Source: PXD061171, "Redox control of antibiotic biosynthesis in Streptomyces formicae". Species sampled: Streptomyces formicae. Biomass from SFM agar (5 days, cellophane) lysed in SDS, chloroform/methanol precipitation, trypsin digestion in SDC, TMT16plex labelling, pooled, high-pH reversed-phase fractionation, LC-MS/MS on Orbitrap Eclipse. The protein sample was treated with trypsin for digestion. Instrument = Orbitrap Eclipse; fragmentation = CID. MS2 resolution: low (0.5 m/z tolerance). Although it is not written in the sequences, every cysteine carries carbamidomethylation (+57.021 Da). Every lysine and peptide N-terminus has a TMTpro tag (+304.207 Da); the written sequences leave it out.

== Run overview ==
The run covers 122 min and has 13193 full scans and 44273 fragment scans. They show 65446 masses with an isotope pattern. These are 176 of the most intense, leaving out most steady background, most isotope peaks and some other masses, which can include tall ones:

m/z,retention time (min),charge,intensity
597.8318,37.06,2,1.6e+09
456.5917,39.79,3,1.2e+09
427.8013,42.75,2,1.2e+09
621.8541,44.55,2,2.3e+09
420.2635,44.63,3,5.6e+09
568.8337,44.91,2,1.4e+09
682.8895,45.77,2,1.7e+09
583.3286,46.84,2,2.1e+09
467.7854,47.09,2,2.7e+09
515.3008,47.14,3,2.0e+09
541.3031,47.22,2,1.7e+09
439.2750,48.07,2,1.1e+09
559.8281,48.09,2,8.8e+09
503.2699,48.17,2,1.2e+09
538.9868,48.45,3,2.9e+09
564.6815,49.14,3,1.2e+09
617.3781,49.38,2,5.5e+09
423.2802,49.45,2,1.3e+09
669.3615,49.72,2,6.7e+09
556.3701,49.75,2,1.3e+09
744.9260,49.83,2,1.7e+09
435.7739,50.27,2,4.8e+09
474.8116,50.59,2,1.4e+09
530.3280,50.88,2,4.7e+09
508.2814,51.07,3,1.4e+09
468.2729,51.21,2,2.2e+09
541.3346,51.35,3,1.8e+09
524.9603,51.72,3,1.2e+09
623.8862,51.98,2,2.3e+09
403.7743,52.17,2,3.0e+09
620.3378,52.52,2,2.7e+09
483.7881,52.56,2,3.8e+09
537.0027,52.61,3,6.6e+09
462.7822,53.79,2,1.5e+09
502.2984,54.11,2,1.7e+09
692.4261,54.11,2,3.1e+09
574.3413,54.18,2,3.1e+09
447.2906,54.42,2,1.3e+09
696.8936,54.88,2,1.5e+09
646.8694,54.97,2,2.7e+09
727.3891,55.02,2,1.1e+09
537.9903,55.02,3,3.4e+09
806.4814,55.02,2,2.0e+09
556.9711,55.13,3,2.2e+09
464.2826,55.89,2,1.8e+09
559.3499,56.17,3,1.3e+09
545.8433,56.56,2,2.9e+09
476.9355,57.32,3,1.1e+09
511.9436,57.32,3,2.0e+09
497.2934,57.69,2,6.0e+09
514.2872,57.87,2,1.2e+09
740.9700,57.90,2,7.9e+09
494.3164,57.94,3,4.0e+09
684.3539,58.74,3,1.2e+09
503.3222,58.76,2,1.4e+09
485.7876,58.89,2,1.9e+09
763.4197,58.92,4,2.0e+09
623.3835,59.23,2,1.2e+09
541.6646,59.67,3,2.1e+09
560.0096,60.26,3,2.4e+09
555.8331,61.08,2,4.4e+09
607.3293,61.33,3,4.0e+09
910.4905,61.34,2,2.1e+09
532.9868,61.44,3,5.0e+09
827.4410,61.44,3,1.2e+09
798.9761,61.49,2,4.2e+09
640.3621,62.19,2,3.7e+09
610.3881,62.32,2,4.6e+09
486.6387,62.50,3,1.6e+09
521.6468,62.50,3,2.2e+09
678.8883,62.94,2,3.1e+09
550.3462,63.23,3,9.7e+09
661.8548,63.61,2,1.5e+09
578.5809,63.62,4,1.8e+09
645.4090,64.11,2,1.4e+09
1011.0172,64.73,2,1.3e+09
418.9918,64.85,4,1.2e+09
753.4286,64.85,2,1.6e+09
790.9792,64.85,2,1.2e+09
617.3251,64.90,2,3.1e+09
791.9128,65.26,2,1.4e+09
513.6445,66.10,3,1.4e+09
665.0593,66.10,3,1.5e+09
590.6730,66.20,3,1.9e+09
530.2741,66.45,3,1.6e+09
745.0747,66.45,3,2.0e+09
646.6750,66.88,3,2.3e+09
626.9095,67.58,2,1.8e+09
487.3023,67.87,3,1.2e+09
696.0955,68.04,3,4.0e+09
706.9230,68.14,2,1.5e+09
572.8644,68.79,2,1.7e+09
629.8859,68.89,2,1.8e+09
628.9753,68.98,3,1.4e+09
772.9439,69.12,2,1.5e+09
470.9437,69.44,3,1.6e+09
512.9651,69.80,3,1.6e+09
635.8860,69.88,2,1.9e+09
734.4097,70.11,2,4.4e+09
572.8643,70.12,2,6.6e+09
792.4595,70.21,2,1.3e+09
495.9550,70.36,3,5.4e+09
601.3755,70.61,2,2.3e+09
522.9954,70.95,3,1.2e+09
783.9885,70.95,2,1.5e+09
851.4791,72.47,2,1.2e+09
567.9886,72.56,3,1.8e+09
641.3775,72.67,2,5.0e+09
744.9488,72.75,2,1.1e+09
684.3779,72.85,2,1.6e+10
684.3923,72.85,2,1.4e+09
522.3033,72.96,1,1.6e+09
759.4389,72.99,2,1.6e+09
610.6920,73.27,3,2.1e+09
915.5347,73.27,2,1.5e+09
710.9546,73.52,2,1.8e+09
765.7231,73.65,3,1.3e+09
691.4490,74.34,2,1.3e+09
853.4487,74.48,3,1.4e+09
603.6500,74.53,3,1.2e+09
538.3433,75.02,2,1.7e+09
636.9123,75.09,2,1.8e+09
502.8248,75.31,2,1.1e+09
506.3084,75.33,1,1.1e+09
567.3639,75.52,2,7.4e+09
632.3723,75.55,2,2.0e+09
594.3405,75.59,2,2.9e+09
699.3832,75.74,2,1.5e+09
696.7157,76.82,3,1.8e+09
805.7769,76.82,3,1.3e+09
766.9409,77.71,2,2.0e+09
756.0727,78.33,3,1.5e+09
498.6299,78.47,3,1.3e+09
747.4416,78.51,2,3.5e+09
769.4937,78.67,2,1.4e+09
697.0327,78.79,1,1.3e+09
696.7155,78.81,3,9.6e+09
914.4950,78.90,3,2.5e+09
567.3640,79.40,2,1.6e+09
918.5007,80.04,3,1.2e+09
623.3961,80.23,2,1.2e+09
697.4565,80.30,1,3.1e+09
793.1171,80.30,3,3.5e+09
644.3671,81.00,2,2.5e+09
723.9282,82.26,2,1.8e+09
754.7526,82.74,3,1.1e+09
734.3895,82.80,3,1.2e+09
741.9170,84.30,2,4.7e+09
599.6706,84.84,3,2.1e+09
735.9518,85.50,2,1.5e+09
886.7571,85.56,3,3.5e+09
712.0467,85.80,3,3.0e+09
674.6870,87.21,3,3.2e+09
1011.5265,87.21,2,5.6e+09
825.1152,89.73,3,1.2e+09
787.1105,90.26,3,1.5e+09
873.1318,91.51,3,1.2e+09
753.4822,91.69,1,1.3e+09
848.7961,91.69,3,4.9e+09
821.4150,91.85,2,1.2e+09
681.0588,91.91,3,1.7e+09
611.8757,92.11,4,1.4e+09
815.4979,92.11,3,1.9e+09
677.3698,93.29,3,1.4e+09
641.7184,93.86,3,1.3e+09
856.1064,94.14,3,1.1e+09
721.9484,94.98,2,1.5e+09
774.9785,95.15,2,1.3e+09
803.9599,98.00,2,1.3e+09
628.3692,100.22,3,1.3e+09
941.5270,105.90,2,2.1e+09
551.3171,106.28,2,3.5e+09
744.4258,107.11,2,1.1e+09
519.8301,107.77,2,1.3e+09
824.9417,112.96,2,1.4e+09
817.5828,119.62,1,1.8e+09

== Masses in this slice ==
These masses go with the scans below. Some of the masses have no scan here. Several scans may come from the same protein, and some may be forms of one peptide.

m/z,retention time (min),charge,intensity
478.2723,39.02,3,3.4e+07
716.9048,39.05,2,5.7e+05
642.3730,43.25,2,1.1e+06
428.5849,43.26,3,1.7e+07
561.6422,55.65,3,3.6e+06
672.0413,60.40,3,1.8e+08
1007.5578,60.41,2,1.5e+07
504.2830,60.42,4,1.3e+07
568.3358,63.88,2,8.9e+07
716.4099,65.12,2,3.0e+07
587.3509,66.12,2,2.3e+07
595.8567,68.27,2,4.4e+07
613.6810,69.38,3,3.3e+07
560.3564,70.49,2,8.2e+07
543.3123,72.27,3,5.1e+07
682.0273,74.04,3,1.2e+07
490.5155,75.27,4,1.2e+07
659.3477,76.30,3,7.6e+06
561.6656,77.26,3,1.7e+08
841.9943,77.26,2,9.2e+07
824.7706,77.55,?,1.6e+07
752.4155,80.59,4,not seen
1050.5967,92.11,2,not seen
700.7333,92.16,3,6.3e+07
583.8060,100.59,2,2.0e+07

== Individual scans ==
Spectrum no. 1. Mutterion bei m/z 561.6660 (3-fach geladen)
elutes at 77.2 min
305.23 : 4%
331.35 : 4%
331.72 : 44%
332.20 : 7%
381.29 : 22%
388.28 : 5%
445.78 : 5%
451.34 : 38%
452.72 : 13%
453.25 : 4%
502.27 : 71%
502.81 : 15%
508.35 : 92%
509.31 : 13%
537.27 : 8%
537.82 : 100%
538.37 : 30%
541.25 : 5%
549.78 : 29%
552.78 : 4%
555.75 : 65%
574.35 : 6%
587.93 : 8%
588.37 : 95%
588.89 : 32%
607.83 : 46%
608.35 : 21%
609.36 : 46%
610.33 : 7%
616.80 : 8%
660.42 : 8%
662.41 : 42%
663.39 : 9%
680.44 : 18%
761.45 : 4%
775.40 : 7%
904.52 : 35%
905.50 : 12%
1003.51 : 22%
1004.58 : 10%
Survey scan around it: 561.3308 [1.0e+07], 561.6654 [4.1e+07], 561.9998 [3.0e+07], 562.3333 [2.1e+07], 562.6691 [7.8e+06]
Top candidate: ELLDEVATGK
How sure: 99%
Peak annotations:
- y1, 451.34
- y2, 508.35
- y3, 609.36
- y3²⁺, 305.23
- y4, 680.44
- b3, 660.42
- b4, 775.40
- b4²⁺, 388.28
- b5, 904.52
- b5²⁺, 452.72
- b6, 1003.51
- b6²⁺, 502.27
- b7²⁺, 537.82
- b8²⁺, 588.37
- b9²⁺, 616.80
- y4-H2O, 662.41
- y5-H2O, 761.45
- y5-H2O²⁺, 381.29
- y6-H2O²⁺, 445.78
- b9-H2O²⁺, 607.83
- parent-H2O³⁺, 555.75
- y2 13C, 509.31
- y3 13C, 610.33
- b5 13C, 905.50
- b6 13C, 1004.58

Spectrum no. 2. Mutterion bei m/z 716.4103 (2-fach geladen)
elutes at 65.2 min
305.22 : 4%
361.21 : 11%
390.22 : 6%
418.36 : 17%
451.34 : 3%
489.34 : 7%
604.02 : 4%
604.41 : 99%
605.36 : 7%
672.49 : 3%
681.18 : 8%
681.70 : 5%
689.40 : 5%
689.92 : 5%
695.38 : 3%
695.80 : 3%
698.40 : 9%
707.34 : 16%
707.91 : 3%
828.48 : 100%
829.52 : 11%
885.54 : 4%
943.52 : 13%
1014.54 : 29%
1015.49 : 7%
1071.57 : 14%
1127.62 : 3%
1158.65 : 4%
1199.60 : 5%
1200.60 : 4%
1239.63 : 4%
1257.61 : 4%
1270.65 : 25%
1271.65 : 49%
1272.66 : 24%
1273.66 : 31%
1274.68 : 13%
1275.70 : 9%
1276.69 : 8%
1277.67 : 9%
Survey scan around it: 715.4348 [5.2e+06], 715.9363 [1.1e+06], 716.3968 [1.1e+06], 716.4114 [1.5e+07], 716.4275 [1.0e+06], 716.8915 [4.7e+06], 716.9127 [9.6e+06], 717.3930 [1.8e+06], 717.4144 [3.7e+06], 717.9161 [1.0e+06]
Top candidate: LADLPAGESVR
How sure: 99%
Peak annotations:
- y3, 361.21
- y8, 828.48
- y9, 943.52
- y10, 1014.54
- b1, 418.36
- b2, 489.34
- b3, 604.41
- b6, 885.54
- b8, 1071.57
- b9, 1158.65
- b10, 1257.61
- y7-NH3, 698.40
- b10-H2O, 1239.63
- a1, 390.22
- a4, 689.40
- parent-H2O²⁺, 707.34
- b3 13C, 605.36
- y8 13C, 829.52
- y10 13C, 1015.49

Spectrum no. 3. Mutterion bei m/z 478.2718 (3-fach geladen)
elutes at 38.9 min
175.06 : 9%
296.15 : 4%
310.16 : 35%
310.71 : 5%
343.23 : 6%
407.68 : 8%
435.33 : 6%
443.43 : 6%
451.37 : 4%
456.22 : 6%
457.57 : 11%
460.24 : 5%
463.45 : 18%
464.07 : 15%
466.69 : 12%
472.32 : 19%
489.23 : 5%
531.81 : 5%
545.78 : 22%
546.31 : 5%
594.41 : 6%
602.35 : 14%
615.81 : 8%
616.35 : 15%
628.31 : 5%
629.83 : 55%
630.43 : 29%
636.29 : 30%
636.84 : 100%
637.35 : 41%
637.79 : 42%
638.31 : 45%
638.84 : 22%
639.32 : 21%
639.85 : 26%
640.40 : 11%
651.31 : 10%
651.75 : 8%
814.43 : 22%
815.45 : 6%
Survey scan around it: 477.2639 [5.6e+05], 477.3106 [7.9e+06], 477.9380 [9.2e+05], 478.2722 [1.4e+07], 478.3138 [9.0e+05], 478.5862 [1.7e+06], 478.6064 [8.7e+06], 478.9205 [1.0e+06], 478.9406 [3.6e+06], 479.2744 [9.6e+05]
Top candidate: TGRPTCLPAR
How sure: 99%
Peak annotations:
- y1, 175.06
- y3, 343.23
- y4, 456.22
- y5, 616.35
- y7, 814.43
- y7²⁺, 407.68
- b2, 463.45
- b3²⁺, 310.16
- b6²⁺, 489.23
- b7²⁺, 545.78
- b8²⁺, 594.41
- b9²⁺, 629.83
- b3-NH3, 602.35
- a2, 435.33
- parent-H2O³⁺, 472.32
- y7 13C, 815.45

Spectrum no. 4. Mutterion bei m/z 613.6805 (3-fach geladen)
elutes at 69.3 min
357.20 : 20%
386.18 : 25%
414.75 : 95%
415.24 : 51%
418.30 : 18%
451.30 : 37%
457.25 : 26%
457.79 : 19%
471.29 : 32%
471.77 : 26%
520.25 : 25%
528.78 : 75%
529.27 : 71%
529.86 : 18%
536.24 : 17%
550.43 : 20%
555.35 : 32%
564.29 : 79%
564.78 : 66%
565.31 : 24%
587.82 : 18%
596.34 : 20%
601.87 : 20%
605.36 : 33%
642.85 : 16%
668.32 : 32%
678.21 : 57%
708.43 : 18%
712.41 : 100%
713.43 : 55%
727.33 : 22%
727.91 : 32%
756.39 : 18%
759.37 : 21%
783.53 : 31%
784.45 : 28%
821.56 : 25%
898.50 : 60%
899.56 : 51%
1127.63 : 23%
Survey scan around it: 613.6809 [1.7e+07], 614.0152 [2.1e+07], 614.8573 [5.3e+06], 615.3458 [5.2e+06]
Top candidate: LHSADIDAPVVELR
How sure: 99%
Peak annotations:
- y6, 712.41
- y7, 783.53
- y8, 898.50
- y12²⁺, 642.85
- b1, 418.30
- b2, 555.35
- b5²⁺, 414.75
- b6²⁺, 471.29
- b7²⁺, 528.78
- b8, 1127.63
- b8²⁺, 564.78
- b4²⁺ or y6²⁺, 357.20
- b7-H2O²⁺ or b7-NH3²⁺, 520.25

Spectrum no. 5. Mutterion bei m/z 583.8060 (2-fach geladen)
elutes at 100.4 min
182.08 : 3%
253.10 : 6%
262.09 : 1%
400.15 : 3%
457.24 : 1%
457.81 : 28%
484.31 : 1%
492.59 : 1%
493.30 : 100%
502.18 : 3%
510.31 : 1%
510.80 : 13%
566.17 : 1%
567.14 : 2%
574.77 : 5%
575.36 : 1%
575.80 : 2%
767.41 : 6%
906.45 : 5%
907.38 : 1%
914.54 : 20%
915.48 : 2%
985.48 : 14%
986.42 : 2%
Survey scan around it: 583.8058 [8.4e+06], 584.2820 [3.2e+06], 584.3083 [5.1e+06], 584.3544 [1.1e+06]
Top candidate: LDSFFAY
How sure: 95%
Peak annotations:
- y1, 182.08
- y2, 253.10
- y3, 400.15
- b4, 767.41
- b5, 914.54
- b6, 985.48
- parent-H2O²⁺, 574.77
- b5 13C, 915.48
- b6 13C, 986.42

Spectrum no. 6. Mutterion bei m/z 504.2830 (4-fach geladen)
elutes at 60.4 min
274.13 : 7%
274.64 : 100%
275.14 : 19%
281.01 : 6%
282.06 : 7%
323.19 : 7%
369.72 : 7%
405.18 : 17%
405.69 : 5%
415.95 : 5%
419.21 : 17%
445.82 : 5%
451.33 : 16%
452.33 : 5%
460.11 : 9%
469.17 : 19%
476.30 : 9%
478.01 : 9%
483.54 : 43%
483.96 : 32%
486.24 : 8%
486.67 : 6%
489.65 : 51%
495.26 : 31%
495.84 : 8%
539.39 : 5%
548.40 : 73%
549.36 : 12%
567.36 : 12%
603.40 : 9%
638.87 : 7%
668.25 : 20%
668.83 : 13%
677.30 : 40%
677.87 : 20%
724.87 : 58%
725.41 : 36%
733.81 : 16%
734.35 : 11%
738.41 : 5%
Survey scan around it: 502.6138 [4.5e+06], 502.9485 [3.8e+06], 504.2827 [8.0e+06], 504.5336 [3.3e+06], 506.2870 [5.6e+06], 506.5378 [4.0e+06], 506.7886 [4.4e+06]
Top candidate: AYAQAQADETLPK
How sure: 99%
Peak annotations:
- y1, 451.33
- y2, 548.40
- y2²⁺, 274.64
- y8²⁺, 603.40
- y9²⁺, 638.87
- b6²⁺, 469.17
- b10²⁺, 677.30
- b11²⁺, 733.81
- b11-H2O²⁺, 724.87
- y1 13C, 452.33
- y2 13C, 549.36

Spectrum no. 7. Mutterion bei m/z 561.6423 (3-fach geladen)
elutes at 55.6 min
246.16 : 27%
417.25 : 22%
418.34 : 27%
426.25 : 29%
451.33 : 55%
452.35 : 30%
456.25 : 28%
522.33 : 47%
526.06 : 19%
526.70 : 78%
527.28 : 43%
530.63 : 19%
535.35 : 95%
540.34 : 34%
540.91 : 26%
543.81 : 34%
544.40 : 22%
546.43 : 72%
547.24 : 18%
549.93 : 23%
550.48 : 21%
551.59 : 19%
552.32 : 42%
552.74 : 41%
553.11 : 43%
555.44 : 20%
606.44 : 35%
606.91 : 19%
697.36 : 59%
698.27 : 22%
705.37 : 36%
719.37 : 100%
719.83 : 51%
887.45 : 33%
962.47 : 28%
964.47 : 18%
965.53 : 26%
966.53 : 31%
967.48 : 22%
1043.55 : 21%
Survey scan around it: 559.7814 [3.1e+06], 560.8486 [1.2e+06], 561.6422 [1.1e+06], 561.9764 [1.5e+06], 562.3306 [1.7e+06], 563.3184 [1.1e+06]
Top candidate: IQPDEVGLASHGR
How sure: 99%
Peak annotations:
- y4, 456.25
- y5, 527.28
- y7, 697.36
- b1, 418.34
- b2, 546.43
- b5, 887.45
- b7, 1043.55
- b7²⁺, 522.33
- b2 13C, 547.24
- y7 13C, 698.27

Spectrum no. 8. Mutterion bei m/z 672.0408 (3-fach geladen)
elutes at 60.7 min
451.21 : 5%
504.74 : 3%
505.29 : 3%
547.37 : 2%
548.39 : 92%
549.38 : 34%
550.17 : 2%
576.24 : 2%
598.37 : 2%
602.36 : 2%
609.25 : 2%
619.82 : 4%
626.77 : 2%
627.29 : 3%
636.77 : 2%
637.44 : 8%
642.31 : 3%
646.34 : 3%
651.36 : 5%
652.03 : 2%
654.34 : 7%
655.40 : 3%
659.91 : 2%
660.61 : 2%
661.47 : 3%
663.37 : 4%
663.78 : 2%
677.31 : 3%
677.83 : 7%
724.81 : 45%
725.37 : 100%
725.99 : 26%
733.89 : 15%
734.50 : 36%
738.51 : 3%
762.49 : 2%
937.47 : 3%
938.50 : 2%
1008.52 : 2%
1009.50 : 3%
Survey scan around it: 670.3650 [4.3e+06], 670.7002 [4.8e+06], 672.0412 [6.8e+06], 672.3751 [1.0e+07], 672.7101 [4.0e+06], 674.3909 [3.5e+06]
The same neutral mass as scan 6, in a different charge state and at about the same time. The peaks in common include that scan's b10²⁺, b11²⁺ and y2.
Top candidate: AYAQAQADETLPK
How sure: 99%
Peak annotations:
- y2, 548.39
- y3, 661.47
- y4, 762.49
- b6, 937.47
- b7, 1008.52
- b7²⁺, 504.74
- b9²⁺, 626.77
- b10²⁺, 677.31
- b11²⁺, 733.89
- b11-H2O²⁺, 724.81
- y2 13C, 549.38
- b6 13C, 938.50

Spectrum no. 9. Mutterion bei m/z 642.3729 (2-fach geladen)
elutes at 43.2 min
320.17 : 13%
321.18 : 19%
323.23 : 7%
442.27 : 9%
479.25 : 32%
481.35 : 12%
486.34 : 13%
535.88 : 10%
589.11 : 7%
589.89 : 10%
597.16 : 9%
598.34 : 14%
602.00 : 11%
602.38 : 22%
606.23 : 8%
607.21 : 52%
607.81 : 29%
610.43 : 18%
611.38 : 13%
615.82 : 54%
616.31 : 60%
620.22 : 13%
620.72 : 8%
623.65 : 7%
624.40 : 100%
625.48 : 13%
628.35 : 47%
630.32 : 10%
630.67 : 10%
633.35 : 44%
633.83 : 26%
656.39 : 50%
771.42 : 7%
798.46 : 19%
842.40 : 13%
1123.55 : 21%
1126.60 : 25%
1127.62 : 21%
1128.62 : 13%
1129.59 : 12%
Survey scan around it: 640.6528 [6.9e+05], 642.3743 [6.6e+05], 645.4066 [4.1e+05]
Top candidate: HADAVPLTR
How sure: 99%
Peak annotations:
- y4, 486.34
- y6, 656.39
- y7, 771.42
- y8, 842.40
- b1, 442.27
- b3, 628.35
- b5, 798.46
- b3-H2O, 610.43
- parent-H2O²⁺, 633.35

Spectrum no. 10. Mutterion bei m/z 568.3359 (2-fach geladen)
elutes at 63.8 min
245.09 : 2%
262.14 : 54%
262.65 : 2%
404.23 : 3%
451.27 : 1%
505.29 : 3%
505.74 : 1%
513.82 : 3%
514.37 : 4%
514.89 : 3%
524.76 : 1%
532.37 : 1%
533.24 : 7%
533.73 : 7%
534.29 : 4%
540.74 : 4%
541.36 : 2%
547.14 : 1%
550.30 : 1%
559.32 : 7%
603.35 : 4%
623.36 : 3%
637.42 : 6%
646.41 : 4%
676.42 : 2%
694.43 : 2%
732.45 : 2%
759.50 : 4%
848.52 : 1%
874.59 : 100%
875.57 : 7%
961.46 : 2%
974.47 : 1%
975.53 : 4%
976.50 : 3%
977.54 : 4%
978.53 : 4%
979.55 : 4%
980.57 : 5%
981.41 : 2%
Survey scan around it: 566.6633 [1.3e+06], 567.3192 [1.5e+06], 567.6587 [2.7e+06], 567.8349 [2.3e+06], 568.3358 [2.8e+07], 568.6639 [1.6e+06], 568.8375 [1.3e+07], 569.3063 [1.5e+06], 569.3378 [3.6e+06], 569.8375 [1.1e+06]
Top candidate: VEILDSR
How sure: 99%
Peak annotations:
- y2, 262.14
- y5, 603.35
- b1, 404.23
- b2, 533.24
- b3, 646.41
- b4, 759.50
- b5, 874.59
- b6, 961.46
- y2-NH3, 245.09
- a2, 505.29
- parent-H2O²⁺, 559.32
- b5 13C, 875.57

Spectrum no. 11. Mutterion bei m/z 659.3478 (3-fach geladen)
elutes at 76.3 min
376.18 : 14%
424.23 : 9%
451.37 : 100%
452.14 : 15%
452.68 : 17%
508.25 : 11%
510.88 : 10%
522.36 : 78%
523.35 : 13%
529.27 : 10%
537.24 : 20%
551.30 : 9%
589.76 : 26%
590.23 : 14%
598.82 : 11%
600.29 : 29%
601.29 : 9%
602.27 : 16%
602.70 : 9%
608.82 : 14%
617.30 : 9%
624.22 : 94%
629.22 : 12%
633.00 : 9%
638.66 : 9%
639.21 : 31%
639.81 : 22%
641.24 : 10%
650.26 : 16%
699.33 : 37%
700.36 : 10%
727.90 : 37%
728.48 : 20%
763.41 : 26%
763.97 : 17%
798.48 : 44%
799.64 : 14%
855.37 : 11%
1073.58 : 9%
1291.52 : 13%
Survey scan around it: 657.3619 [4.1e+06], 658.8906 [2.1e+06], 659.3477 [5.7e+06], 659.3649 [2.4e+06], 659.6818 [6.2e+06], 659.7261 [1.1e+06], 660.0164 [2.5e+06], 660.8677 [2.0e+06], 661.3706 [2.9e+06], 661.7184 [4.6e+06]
Top candidate: no confident match

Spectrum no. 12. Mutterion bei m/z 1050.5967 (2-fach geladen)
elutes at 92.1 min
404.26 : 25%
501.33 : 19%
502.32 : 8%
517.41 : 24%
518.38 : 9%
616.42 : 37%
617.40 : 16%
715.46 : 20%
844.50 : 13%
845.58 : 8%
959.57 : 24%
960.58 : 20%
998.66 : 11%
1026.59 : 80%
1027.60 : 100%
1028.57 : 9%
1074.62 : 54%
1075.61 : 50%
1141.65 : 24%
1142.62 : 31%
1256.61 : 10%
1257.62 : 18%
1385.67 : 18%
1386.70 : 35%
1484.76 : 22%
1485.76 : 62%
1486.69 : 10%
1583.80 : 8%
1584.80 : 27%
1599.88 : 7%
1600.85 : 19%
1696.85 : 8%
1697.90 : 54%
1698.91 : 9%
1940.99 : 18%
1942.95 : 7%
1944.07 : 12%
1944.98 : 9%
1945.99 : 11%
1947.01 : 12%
Top candidate: VLVVEDDPTIVDAIAAR
How sure: 99%
Peak annotations:
- y5, 501.33
- y10, 1026.59
- y11, 1141.65
- y12, 1256.61
- y13, 1385.67
- y14, 1484.76
- y15, 1583.80
- y16, 1696.85
- b1, 404.26
- b2, 517.41
- b5, 844.50
- b6, 959.57
- b7, 1074.62
- b12, 1599.88
- b3 or y6, 616.42
- b4 or y7, 715.46
- y5 13C, 502.32
- b2 13C, 518.38
- b5 13C, 845.58

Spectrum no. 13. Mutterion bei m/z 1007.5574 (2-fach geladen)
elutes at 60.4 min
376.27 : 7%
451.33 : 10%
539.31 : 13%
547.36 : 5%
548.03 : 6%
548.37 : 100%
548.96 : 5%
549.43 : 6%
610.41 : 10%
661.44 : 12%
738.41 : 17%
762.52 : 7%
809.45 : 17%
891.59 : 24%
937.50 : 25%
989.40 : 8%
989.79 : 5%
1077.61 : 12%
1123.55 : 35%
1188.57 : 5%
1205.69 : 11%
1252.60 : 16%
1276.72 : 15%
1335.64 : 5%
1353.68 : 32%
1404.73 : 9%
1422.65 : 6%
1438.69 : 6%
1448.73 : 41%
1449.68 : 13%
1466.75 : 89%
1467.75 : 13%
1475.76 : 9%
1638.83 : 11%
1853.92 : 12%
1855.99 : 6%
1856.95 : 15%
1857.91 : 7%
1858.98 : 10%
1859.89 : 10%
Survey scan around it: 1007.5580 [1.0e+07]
Same neutral mass as scan 8, in a different charge state and at about the same time. Shared peaks include scan 8's b6, y2, y3 and y4.
Top candidate: AYAQAQADETLPK
How sure: 99%
Peak annotations:
- y1, 451.33
- y2, 548.37
- y3, 661.44
- y4, 762.52
- y5, 891.59
- y7, 1077.61
- y8, 1205.69
- y9, 1276.72
- y10, 1404.73
- y11, 1475.76
- y12, 1638.83
- b1, 376.27
- b2, 539.31
- b3, 610.41
- b4, 738.41
- b5, 809.45
- b6, 937.50
- b8, 1123.55
- b9, 1252.60
- b10, 1353.68
- b11, 1466.75
- y8-NH3, 1188.57
- b10-H2O, 1335.64
- b11-H2O, 1448.73
- a11, 1438.69
- b11 13C, 1467.75

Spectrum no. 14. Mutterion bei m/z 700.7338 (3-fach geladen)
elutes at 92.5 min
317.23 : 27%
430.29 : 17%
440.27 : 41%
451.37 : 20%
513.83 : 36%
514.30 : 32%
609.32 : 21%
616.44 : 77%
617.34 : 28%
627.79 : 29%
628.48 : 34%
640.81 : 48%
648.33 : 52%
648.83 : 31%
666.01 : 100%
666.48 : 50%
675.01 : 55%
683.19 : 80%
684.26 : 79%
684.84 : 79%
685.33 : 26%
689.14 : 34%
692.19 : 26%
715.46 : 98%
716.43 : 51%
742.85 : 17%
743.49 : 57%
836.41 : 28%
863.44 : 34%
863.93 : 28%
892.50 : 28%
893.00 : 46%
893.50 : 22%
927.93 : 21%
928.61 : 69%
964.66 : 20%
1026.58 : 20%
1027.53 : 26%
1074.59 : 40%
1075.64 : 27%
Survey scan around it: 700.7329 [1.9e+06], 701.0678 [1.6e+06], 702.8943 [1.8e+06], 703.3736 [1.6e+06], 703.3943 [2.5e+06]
Top candidate: VLVVEDDPTIVDAIAAR
How sure: 90%
Peak annotations:
- y3, 317.23
- y4, 430.29
- y10, 1026.58
- y10²⁺, 513.83
- b7, 1074.59
- b13²⁺, 836.41
- b14²⁺, 893.00
- b15²⁺, 927.93
- b9-H2O²⁺, 627.79
- b3 or y6, 616.44
- y7 or b4, 715.46
- y14²⁺ or b11²⁺, 742.85
- b7 13C, 1075.64

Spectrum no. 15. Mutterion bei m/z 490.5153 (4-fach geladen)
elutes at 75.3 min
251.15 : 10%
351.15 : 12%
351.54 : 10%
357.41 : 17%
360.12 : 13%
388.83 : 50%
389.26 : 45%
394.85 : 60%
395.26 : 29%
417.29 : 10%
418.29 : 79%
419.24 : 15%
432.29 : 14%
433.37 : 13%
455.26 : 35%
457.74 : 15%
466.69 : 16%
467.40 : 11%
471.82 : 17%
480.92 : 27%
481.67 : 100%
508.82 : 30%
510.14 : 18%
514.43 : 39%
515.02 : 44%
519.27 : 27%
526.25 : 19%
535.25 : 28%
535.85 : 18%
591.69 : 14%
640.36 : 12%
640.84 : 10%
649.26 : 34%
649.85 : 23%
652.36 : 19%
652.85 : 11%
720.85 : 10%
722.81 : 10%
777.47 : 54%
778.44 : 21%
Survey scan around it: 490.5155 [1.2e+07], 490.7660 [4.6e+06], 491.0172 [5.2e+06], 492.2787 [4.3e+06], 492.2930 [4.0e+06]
Top candidate: IPFDLHFEHSGTVR
How sure: 99%
Peak annotations:
- y4, 432.29
- y5, 519.27
- y8²⁺, 466.69
- y9²⁺, 535.25
- y10²⁺, 591.69
- y10³⁺, 394.85
- y11²⁺, 649.26
- y12²⁺, 722.81
- b1, 418.29
- b4, 777.47
- b6²⁺, 514.43
- b8²⁺, 652.36
- b9²⁺, 720.85
- b10³⁺, 510.14
- b1 13C, 419.24
- b4 13C, 778.44

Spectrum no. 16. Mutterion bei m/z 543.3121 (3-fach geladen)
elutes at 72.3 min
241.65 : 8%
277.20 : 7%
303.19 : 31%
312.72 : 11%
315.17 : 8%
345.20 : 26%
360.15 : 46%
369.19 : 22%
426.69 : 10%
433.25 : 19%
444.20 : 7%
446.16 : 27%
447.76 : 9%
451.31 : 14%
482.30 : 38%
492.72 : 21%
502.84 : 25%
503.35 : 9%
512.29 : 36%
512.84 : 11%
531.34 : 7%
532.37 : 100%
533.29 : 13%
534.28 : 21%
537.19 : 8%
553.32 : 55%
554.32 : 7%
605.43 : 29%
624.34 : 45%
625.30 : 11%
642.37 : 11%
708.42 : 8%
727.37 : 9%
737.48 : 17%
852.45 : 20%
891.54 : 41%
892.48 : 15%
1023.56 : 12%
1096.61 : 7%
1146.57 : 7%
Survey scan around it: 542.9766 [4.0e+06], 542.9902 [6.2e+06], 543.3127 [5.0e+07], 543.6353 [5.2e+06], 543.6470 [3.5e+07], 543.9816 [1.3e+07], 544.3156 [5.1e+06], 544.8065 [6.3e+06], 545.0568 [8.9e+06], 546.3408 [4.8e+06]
Top candidate: QVPFDLAAHGLR
How sure: 99%
Peak annotations:
- y3, 345.20
- y4, 482.30
- y4²⁺, 241.65
- y5, 553.32
- y5²⁺, 277.20
- y6, 624.34
- y6²⁺, 312.72
- y7, 737.48
- y7²⁺, 369.19
- y8, 852.45
- y8²⁺, 426.69
- y10, 1096.61
- b1, 433.25
- b2, 532.37
- b3²⁺, 315.17
- b5, 891.54
- b6²⁺, 502.84
- b8, 1146.57
- b9²⁺, 642.37
- b11²⁺, 727.37
- b2 13C, 533.29
- y5 13C, 554.32
- y6 13C, 625.30
- b5 13C, 892.48

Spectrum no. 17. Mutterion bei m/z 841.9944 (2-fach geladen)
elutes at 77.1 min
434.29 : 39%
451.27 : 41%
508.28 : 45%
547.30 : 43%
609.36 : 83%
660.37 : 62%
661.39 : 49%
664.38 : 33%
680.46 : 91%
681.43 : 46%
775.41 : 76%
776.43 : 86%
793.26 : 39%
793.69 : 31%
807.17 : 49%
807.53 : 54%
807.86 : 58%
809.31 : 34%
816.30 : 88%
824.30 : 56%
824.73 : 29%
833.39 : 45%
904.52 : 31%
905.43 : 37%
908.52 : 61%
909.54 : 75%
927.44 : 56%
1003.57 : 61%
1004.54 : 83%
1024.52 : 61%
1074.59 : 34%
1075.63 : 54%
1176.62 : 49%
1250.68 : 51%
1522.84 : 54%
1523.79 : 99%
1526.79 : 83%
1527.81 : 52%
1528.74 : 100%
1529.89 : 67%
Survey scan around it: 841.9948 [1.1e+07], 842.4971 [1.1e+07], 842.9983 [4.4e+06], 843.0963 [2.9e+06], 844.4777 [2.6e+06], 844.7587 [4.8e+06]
The same neutral mass as scan 1, at another charge and at about the same time. Shared peaks include scan 1's b3, b4, b5, b6, y1, y2, y3 and y4.
Top candidate: ELLDEVATGK
How sure: 99%
Peak annotations:
- y1, 451.27
- y2, 508.28
- y3, 609.36
- y4, 680.46
- y6, 908.52
- b1, 434.29
- b2, 547.30
- b3, 660.37
- b4, 775.41
- b5, 904.52
- b6, 1003.57
- b7, 1074.59
- y4 13C, 681.43

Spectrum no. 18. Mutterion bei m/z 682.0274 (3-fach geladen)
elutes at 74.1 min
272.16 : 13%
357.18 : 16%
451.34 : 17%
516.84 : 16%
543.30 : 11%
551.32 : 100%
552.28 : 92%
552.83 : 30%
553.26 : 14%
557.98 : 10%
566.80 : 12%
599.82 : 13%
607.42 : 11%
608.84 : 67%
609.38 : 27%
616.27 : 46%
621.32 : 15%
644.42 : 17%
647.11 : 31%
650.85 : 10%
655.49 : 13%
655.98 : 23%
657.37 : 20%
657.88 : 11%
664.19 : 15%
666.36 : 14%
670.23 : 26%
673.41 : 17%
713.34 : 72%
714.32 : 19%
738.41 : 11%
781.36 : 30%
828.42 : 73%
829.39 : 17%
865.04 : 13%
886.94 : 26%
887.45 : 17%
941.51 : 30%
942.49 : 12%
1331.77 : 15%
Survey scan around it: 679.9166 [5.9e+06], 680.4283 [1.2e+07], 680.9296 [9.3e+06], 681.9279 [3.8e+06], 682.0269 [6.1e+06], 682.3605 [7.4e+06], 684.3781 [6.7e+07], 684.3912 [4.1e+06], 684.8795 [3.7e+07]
Top candidate: FVPPTGEALDPASDAPR
How sure: 90%
Peak annotations:
- y2, 272.16
- y6, 616.27
- y7, 713.34
- y7²⁺, 357.18
- y8, 828.42
- y9, 941.51
- b2, 551.32
- b7²⁺, 516.84
- b9²⁺, 608.84
- b10, 1331.77
- b10²⁺, 666.36
- b15²⁺, 886.94
- y15-H2O²⁺, 738.41
- b8-H2O²⁺, 543.30
- b10-H2O²⁺, 657.37
- y12²⁺ or b9-H2O²⁺, 599.82
- y7 13C, 714.32
- y8 13C, 829.39
- y9 13C, 942.49

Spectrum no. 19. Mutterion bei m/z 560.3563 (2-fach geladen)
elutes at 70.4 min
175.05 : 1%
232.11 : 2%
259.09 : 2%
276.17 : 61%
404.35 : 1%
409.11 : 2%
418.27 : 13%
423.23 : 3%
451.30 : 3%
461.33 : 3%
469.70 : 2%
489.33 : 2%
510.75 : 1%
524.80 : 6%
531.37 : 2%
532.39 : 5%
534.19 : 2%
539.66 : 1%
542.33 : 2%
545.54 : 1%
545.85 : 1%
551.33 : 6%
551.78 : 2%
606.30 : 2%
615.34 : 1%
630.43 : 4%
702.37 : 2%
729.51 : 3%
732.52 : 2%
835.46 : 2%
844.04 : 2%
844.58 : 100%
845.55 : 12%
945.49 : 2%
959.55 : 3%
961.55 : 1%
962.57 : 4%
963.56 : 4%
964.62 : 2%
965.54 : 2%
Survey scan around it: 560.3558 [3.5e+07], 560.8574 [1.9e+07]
Top candidate: LLVVDTR
How sure: 98%
Peak annotations:
- y2, 276.17
- b1, 418.27
- b3, 630.43
- b4, 729.51
- b5, 844.58
- parent-H2O²⁺, 551.33
- b5 13C, 845.55

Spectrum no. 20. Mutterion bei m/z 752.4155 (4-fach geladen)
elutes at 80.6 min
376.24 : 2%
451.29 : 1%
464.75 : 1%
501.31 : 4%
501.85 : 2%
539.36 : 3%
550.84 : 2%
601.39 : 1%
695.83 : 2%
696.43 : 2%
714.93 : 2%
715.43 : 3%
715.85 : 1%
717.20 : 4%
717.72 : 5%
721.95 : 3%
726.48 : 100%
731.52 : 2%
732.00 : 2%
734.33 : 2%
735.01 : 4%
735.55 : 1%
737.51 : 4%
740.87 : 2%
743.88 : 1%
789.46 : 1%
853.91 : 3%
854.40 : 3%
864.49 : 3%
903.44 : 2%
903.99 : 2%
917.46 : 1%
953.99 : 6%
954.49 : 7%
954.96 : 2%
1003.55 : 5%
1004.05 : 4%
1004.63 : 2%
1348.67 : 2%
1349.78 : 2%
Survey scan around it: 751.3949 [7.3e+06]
Top candidate: AYPDIHVTVEETVAEGDKVVAR
How sure: 90%
Peak annotations:
- y13²⁺, 853.91
- y14²⁺, 903.99
- y15²⁺, 954.49
- y16²⁺, 1003.55
- b2, 539.36
- b5, 864.49
- b6²⁺, 501.31

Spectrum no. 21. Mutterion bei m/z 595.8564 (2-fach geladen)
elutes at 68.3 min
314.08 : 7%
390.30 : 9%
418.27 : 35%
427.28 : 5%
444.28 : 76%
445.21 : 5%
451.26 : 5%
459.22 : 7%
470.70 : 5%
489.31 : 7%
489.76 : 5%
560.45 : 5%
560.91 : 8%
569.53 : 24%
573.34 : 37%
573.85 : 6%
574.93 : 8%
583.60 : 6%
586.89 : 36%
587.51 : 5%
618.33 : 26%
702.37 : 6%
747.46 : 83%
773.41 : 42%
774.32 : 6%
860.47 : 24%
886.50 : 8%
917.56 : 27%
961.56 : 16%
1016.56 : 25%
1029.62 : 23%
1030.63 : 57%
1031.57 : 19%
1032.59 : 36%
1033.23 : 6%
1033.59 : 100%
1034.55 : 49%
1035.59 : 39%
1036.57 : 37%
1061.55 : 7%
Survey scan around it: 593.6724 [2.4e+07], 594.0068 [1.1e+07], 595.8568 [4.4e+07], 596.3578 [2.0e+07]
Top candidate: IAEELGVR
How sure: 99%
Peak annotations:
- y4, 444.28
- y5, 573.34
- y6, 702.37
- y7, 773.41
- b1, 418.27
- b2, 489.31
- b3, 618.33
- b4, 747.46
- b5, 860.47
- b6, 917.56
- b7, 1016.56
- y3-NH3, 314.08
- y4-NH3, 427.28
- a1, 390.30
- parent-H2O²⁺, 586.89
- y4 13C, 445.21
- y7 13C, 774.32

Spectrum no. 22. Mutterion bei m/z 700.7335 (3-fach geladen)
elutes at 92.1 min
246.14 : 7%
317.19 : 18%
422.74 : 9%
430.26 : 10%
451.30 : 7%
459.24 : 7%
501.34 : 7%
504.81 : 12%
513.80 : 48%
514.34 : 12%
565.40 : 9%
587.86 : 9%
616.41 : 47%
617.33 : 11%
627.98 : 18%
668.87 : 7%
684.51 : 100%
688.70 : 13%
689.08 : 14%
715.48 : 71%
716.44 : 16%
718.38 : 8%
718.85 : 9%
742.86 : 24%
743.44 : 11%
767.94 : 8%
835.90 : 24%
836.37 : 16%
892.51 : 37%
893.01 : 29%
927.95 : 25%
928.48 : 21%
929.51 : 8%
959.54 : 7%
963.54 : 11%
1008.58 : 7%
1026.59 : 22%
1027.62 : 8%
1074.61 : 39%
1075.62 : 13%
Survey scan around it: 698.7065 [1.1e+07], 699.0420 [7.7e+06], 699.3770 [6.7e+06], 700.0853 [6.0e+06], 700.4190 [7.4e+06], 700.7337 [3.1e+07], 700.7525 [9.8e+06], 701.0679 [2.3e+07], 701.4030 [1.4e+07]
Same neutral mass as scan 12, in a different charge state and at about the same time. The peaks in common include that scan's b6, b7, y5 and y10.
Top candidate: VLVVEDDPTIVDAIAAR
How sure: 99%
Peak annotations:
- y2, 246.14
- y3, 317.19
- y4, 430.26
- y5, 501.34
- y10, 1026.59
- y10²⁺, 513.80
- b5²⁺, 422.74
- b6, 959.54
- b7, 1074.61
- b13²⁺, 835.90
- b14²⁺, 892.51
- b15²⁺, 927.95
- b16²⁺, 963.54
- y10-H2O, 1008.58
- y10-H2O²⁺, 504.81
- b9-H2O²⁺, 627.98
- b3 or y6, 616.41
- b10-H2O²⁺ or y13-H2O²⁺, 684.51
- b4 or y7, 715.48
- y14²⁺ or b11²⁺, 742.86
- y10 13C, 1027.62
- b7 13C, 1075.62

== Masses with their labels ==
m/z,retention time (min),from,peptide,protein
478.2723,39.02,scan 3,TGRPTCLPAR,Ferredoxin (A0A291Q3U0)
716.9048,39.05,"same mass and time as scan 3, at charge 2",TGRPTCLPAR,Ferredoxin (A0A291Q3U0)
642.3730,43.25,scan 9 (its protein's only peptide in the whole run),HADAVPLTR,Immediate-early protein 2 (A0A291QIN1) (rests on one peptide)
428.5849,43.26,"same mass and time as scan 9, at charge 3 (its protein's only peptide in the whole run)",HADAVPLTR,Immediate-early protein 2 (A0A291QIN1) (rests on one peptide)
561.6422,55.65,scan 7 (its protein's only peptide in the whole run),IQPDEVGLASHGR,HigA protein (Antitoxin to HigB) (A0A291Q9J1) (rests on one peptide)
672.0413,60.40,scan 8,AYAQAQADETLPK,"Ferrous iron transport periplasmic protein EfeO, contains peptidase-M75 domain and (Frequently) cupredoxin-like domain (A0A291Q6D4)"
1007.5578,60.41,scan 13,AYAQAQADETLPK,"Ferrous iron transport periplasmic protein EfeO, contains peptidase-M75 domain and (Frequently) cupredoxin-like domain (A0A291Q6D4)"
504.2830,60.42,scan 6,AYAQAQADETLPK,"Ferrous iron transport periplasmic protein EfeO, contains peptidase-M75 domain and (Frequently) cupredoxin-like domain (A0A291Q6D4)"
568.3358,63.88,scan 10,VEILDSR,"Alpha-1,2-mannosidase (A0A291QLQ2)"
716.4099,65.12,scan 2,LADLPAGESVR,Ferredoxin (A0A291Q3U0)
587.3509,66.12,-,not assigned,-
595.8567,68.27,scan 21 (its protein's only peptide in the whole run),IAEELGVR,Transcription accessory protein (S1 RNA-binding domain) (A0A291QKA3) (rests on one peptide)
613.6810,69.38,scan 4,LHSADIDAPVVELR,galK
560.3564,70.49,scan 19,LLVVDTR,galK
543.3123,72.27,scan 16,QVPFDLAAHGLR,galK
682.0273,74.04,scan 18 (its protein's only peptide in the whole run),FVPPTGEALDPASDAPR,DUF1349 domain-containing protein (A0A291Q5P0) (rests on one peptide)
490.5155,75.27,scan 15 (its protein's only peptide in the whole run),IPFDLHFEHSGTVR,Cytoplasmic membrane protein FsxA (A0A291Q219) (rests on one peptide)
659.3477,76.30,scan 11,not assigned,-
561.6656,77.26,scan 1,ELLDEVATGK,"Ferrous iron transport periplasmic protein EfeO, contains peptidase-M75 domain and (Frequently) cupredoxin-like domain (A0A291Q6D4)"
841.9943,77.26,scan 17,ELLDEVATGK,"Ferrous iron transport periplasmic protein EfeO, contains peptidase-M75 domain and (Frequently) cupredoxin-like domain (A0A291Q6D4)"
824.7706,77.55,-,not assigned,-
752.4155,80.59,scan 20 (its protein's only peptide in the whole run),AYPDIHVTVEETVAEGDKVVAR,Ester cyclase (A0A291QCF6) (rests on one peptide)
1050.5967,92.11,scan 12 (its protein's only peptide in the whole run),VLVVEDDPTIVDAIAAR,Putative two-component system response regulator (A0A291QG50) (rests on one peptide)
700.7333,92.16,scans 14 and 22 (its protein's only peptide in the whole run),VLVVEDDPTIVDAIAAR,Putative two-component system response regulator (A0A291QG50) (rests on one peptide)
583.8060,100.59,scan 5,LDSFFAY,"Alpha-1,2-mannosidase (A0A291QLQ2)"

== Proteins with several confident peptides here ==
- Scans 1, 6, 8, 13 and 17: 2 peptides of Ferrous iron transport periplasmic protein EfeO, contains peptidase-M75 domain and (Frequently) cupredoxin-like domain (KY5_2273, A0A291Q6D4). These scans cover residues 150-162 and 277-286 of its 391 residues.
- Scans 2 and 3: 2 peptides of Ferredoxin (KY5_1137c, A0A291Q3U0). These scans cover residues 7-17 and 70-79 of its 111 residues.
- Scans 4, 16 and 19: 3 peptides of Galactokinase (galK, A0A291QA35). These scans cover residues 66-79 and 197-215 of its 384 residues.
- Scans 5 and 10: 2 peptides of Alpha-1,2-mannosidase (KY5_7375, A0A291QLQ2). These scans cover residues 186-192 and 588-594 of its 780 residues.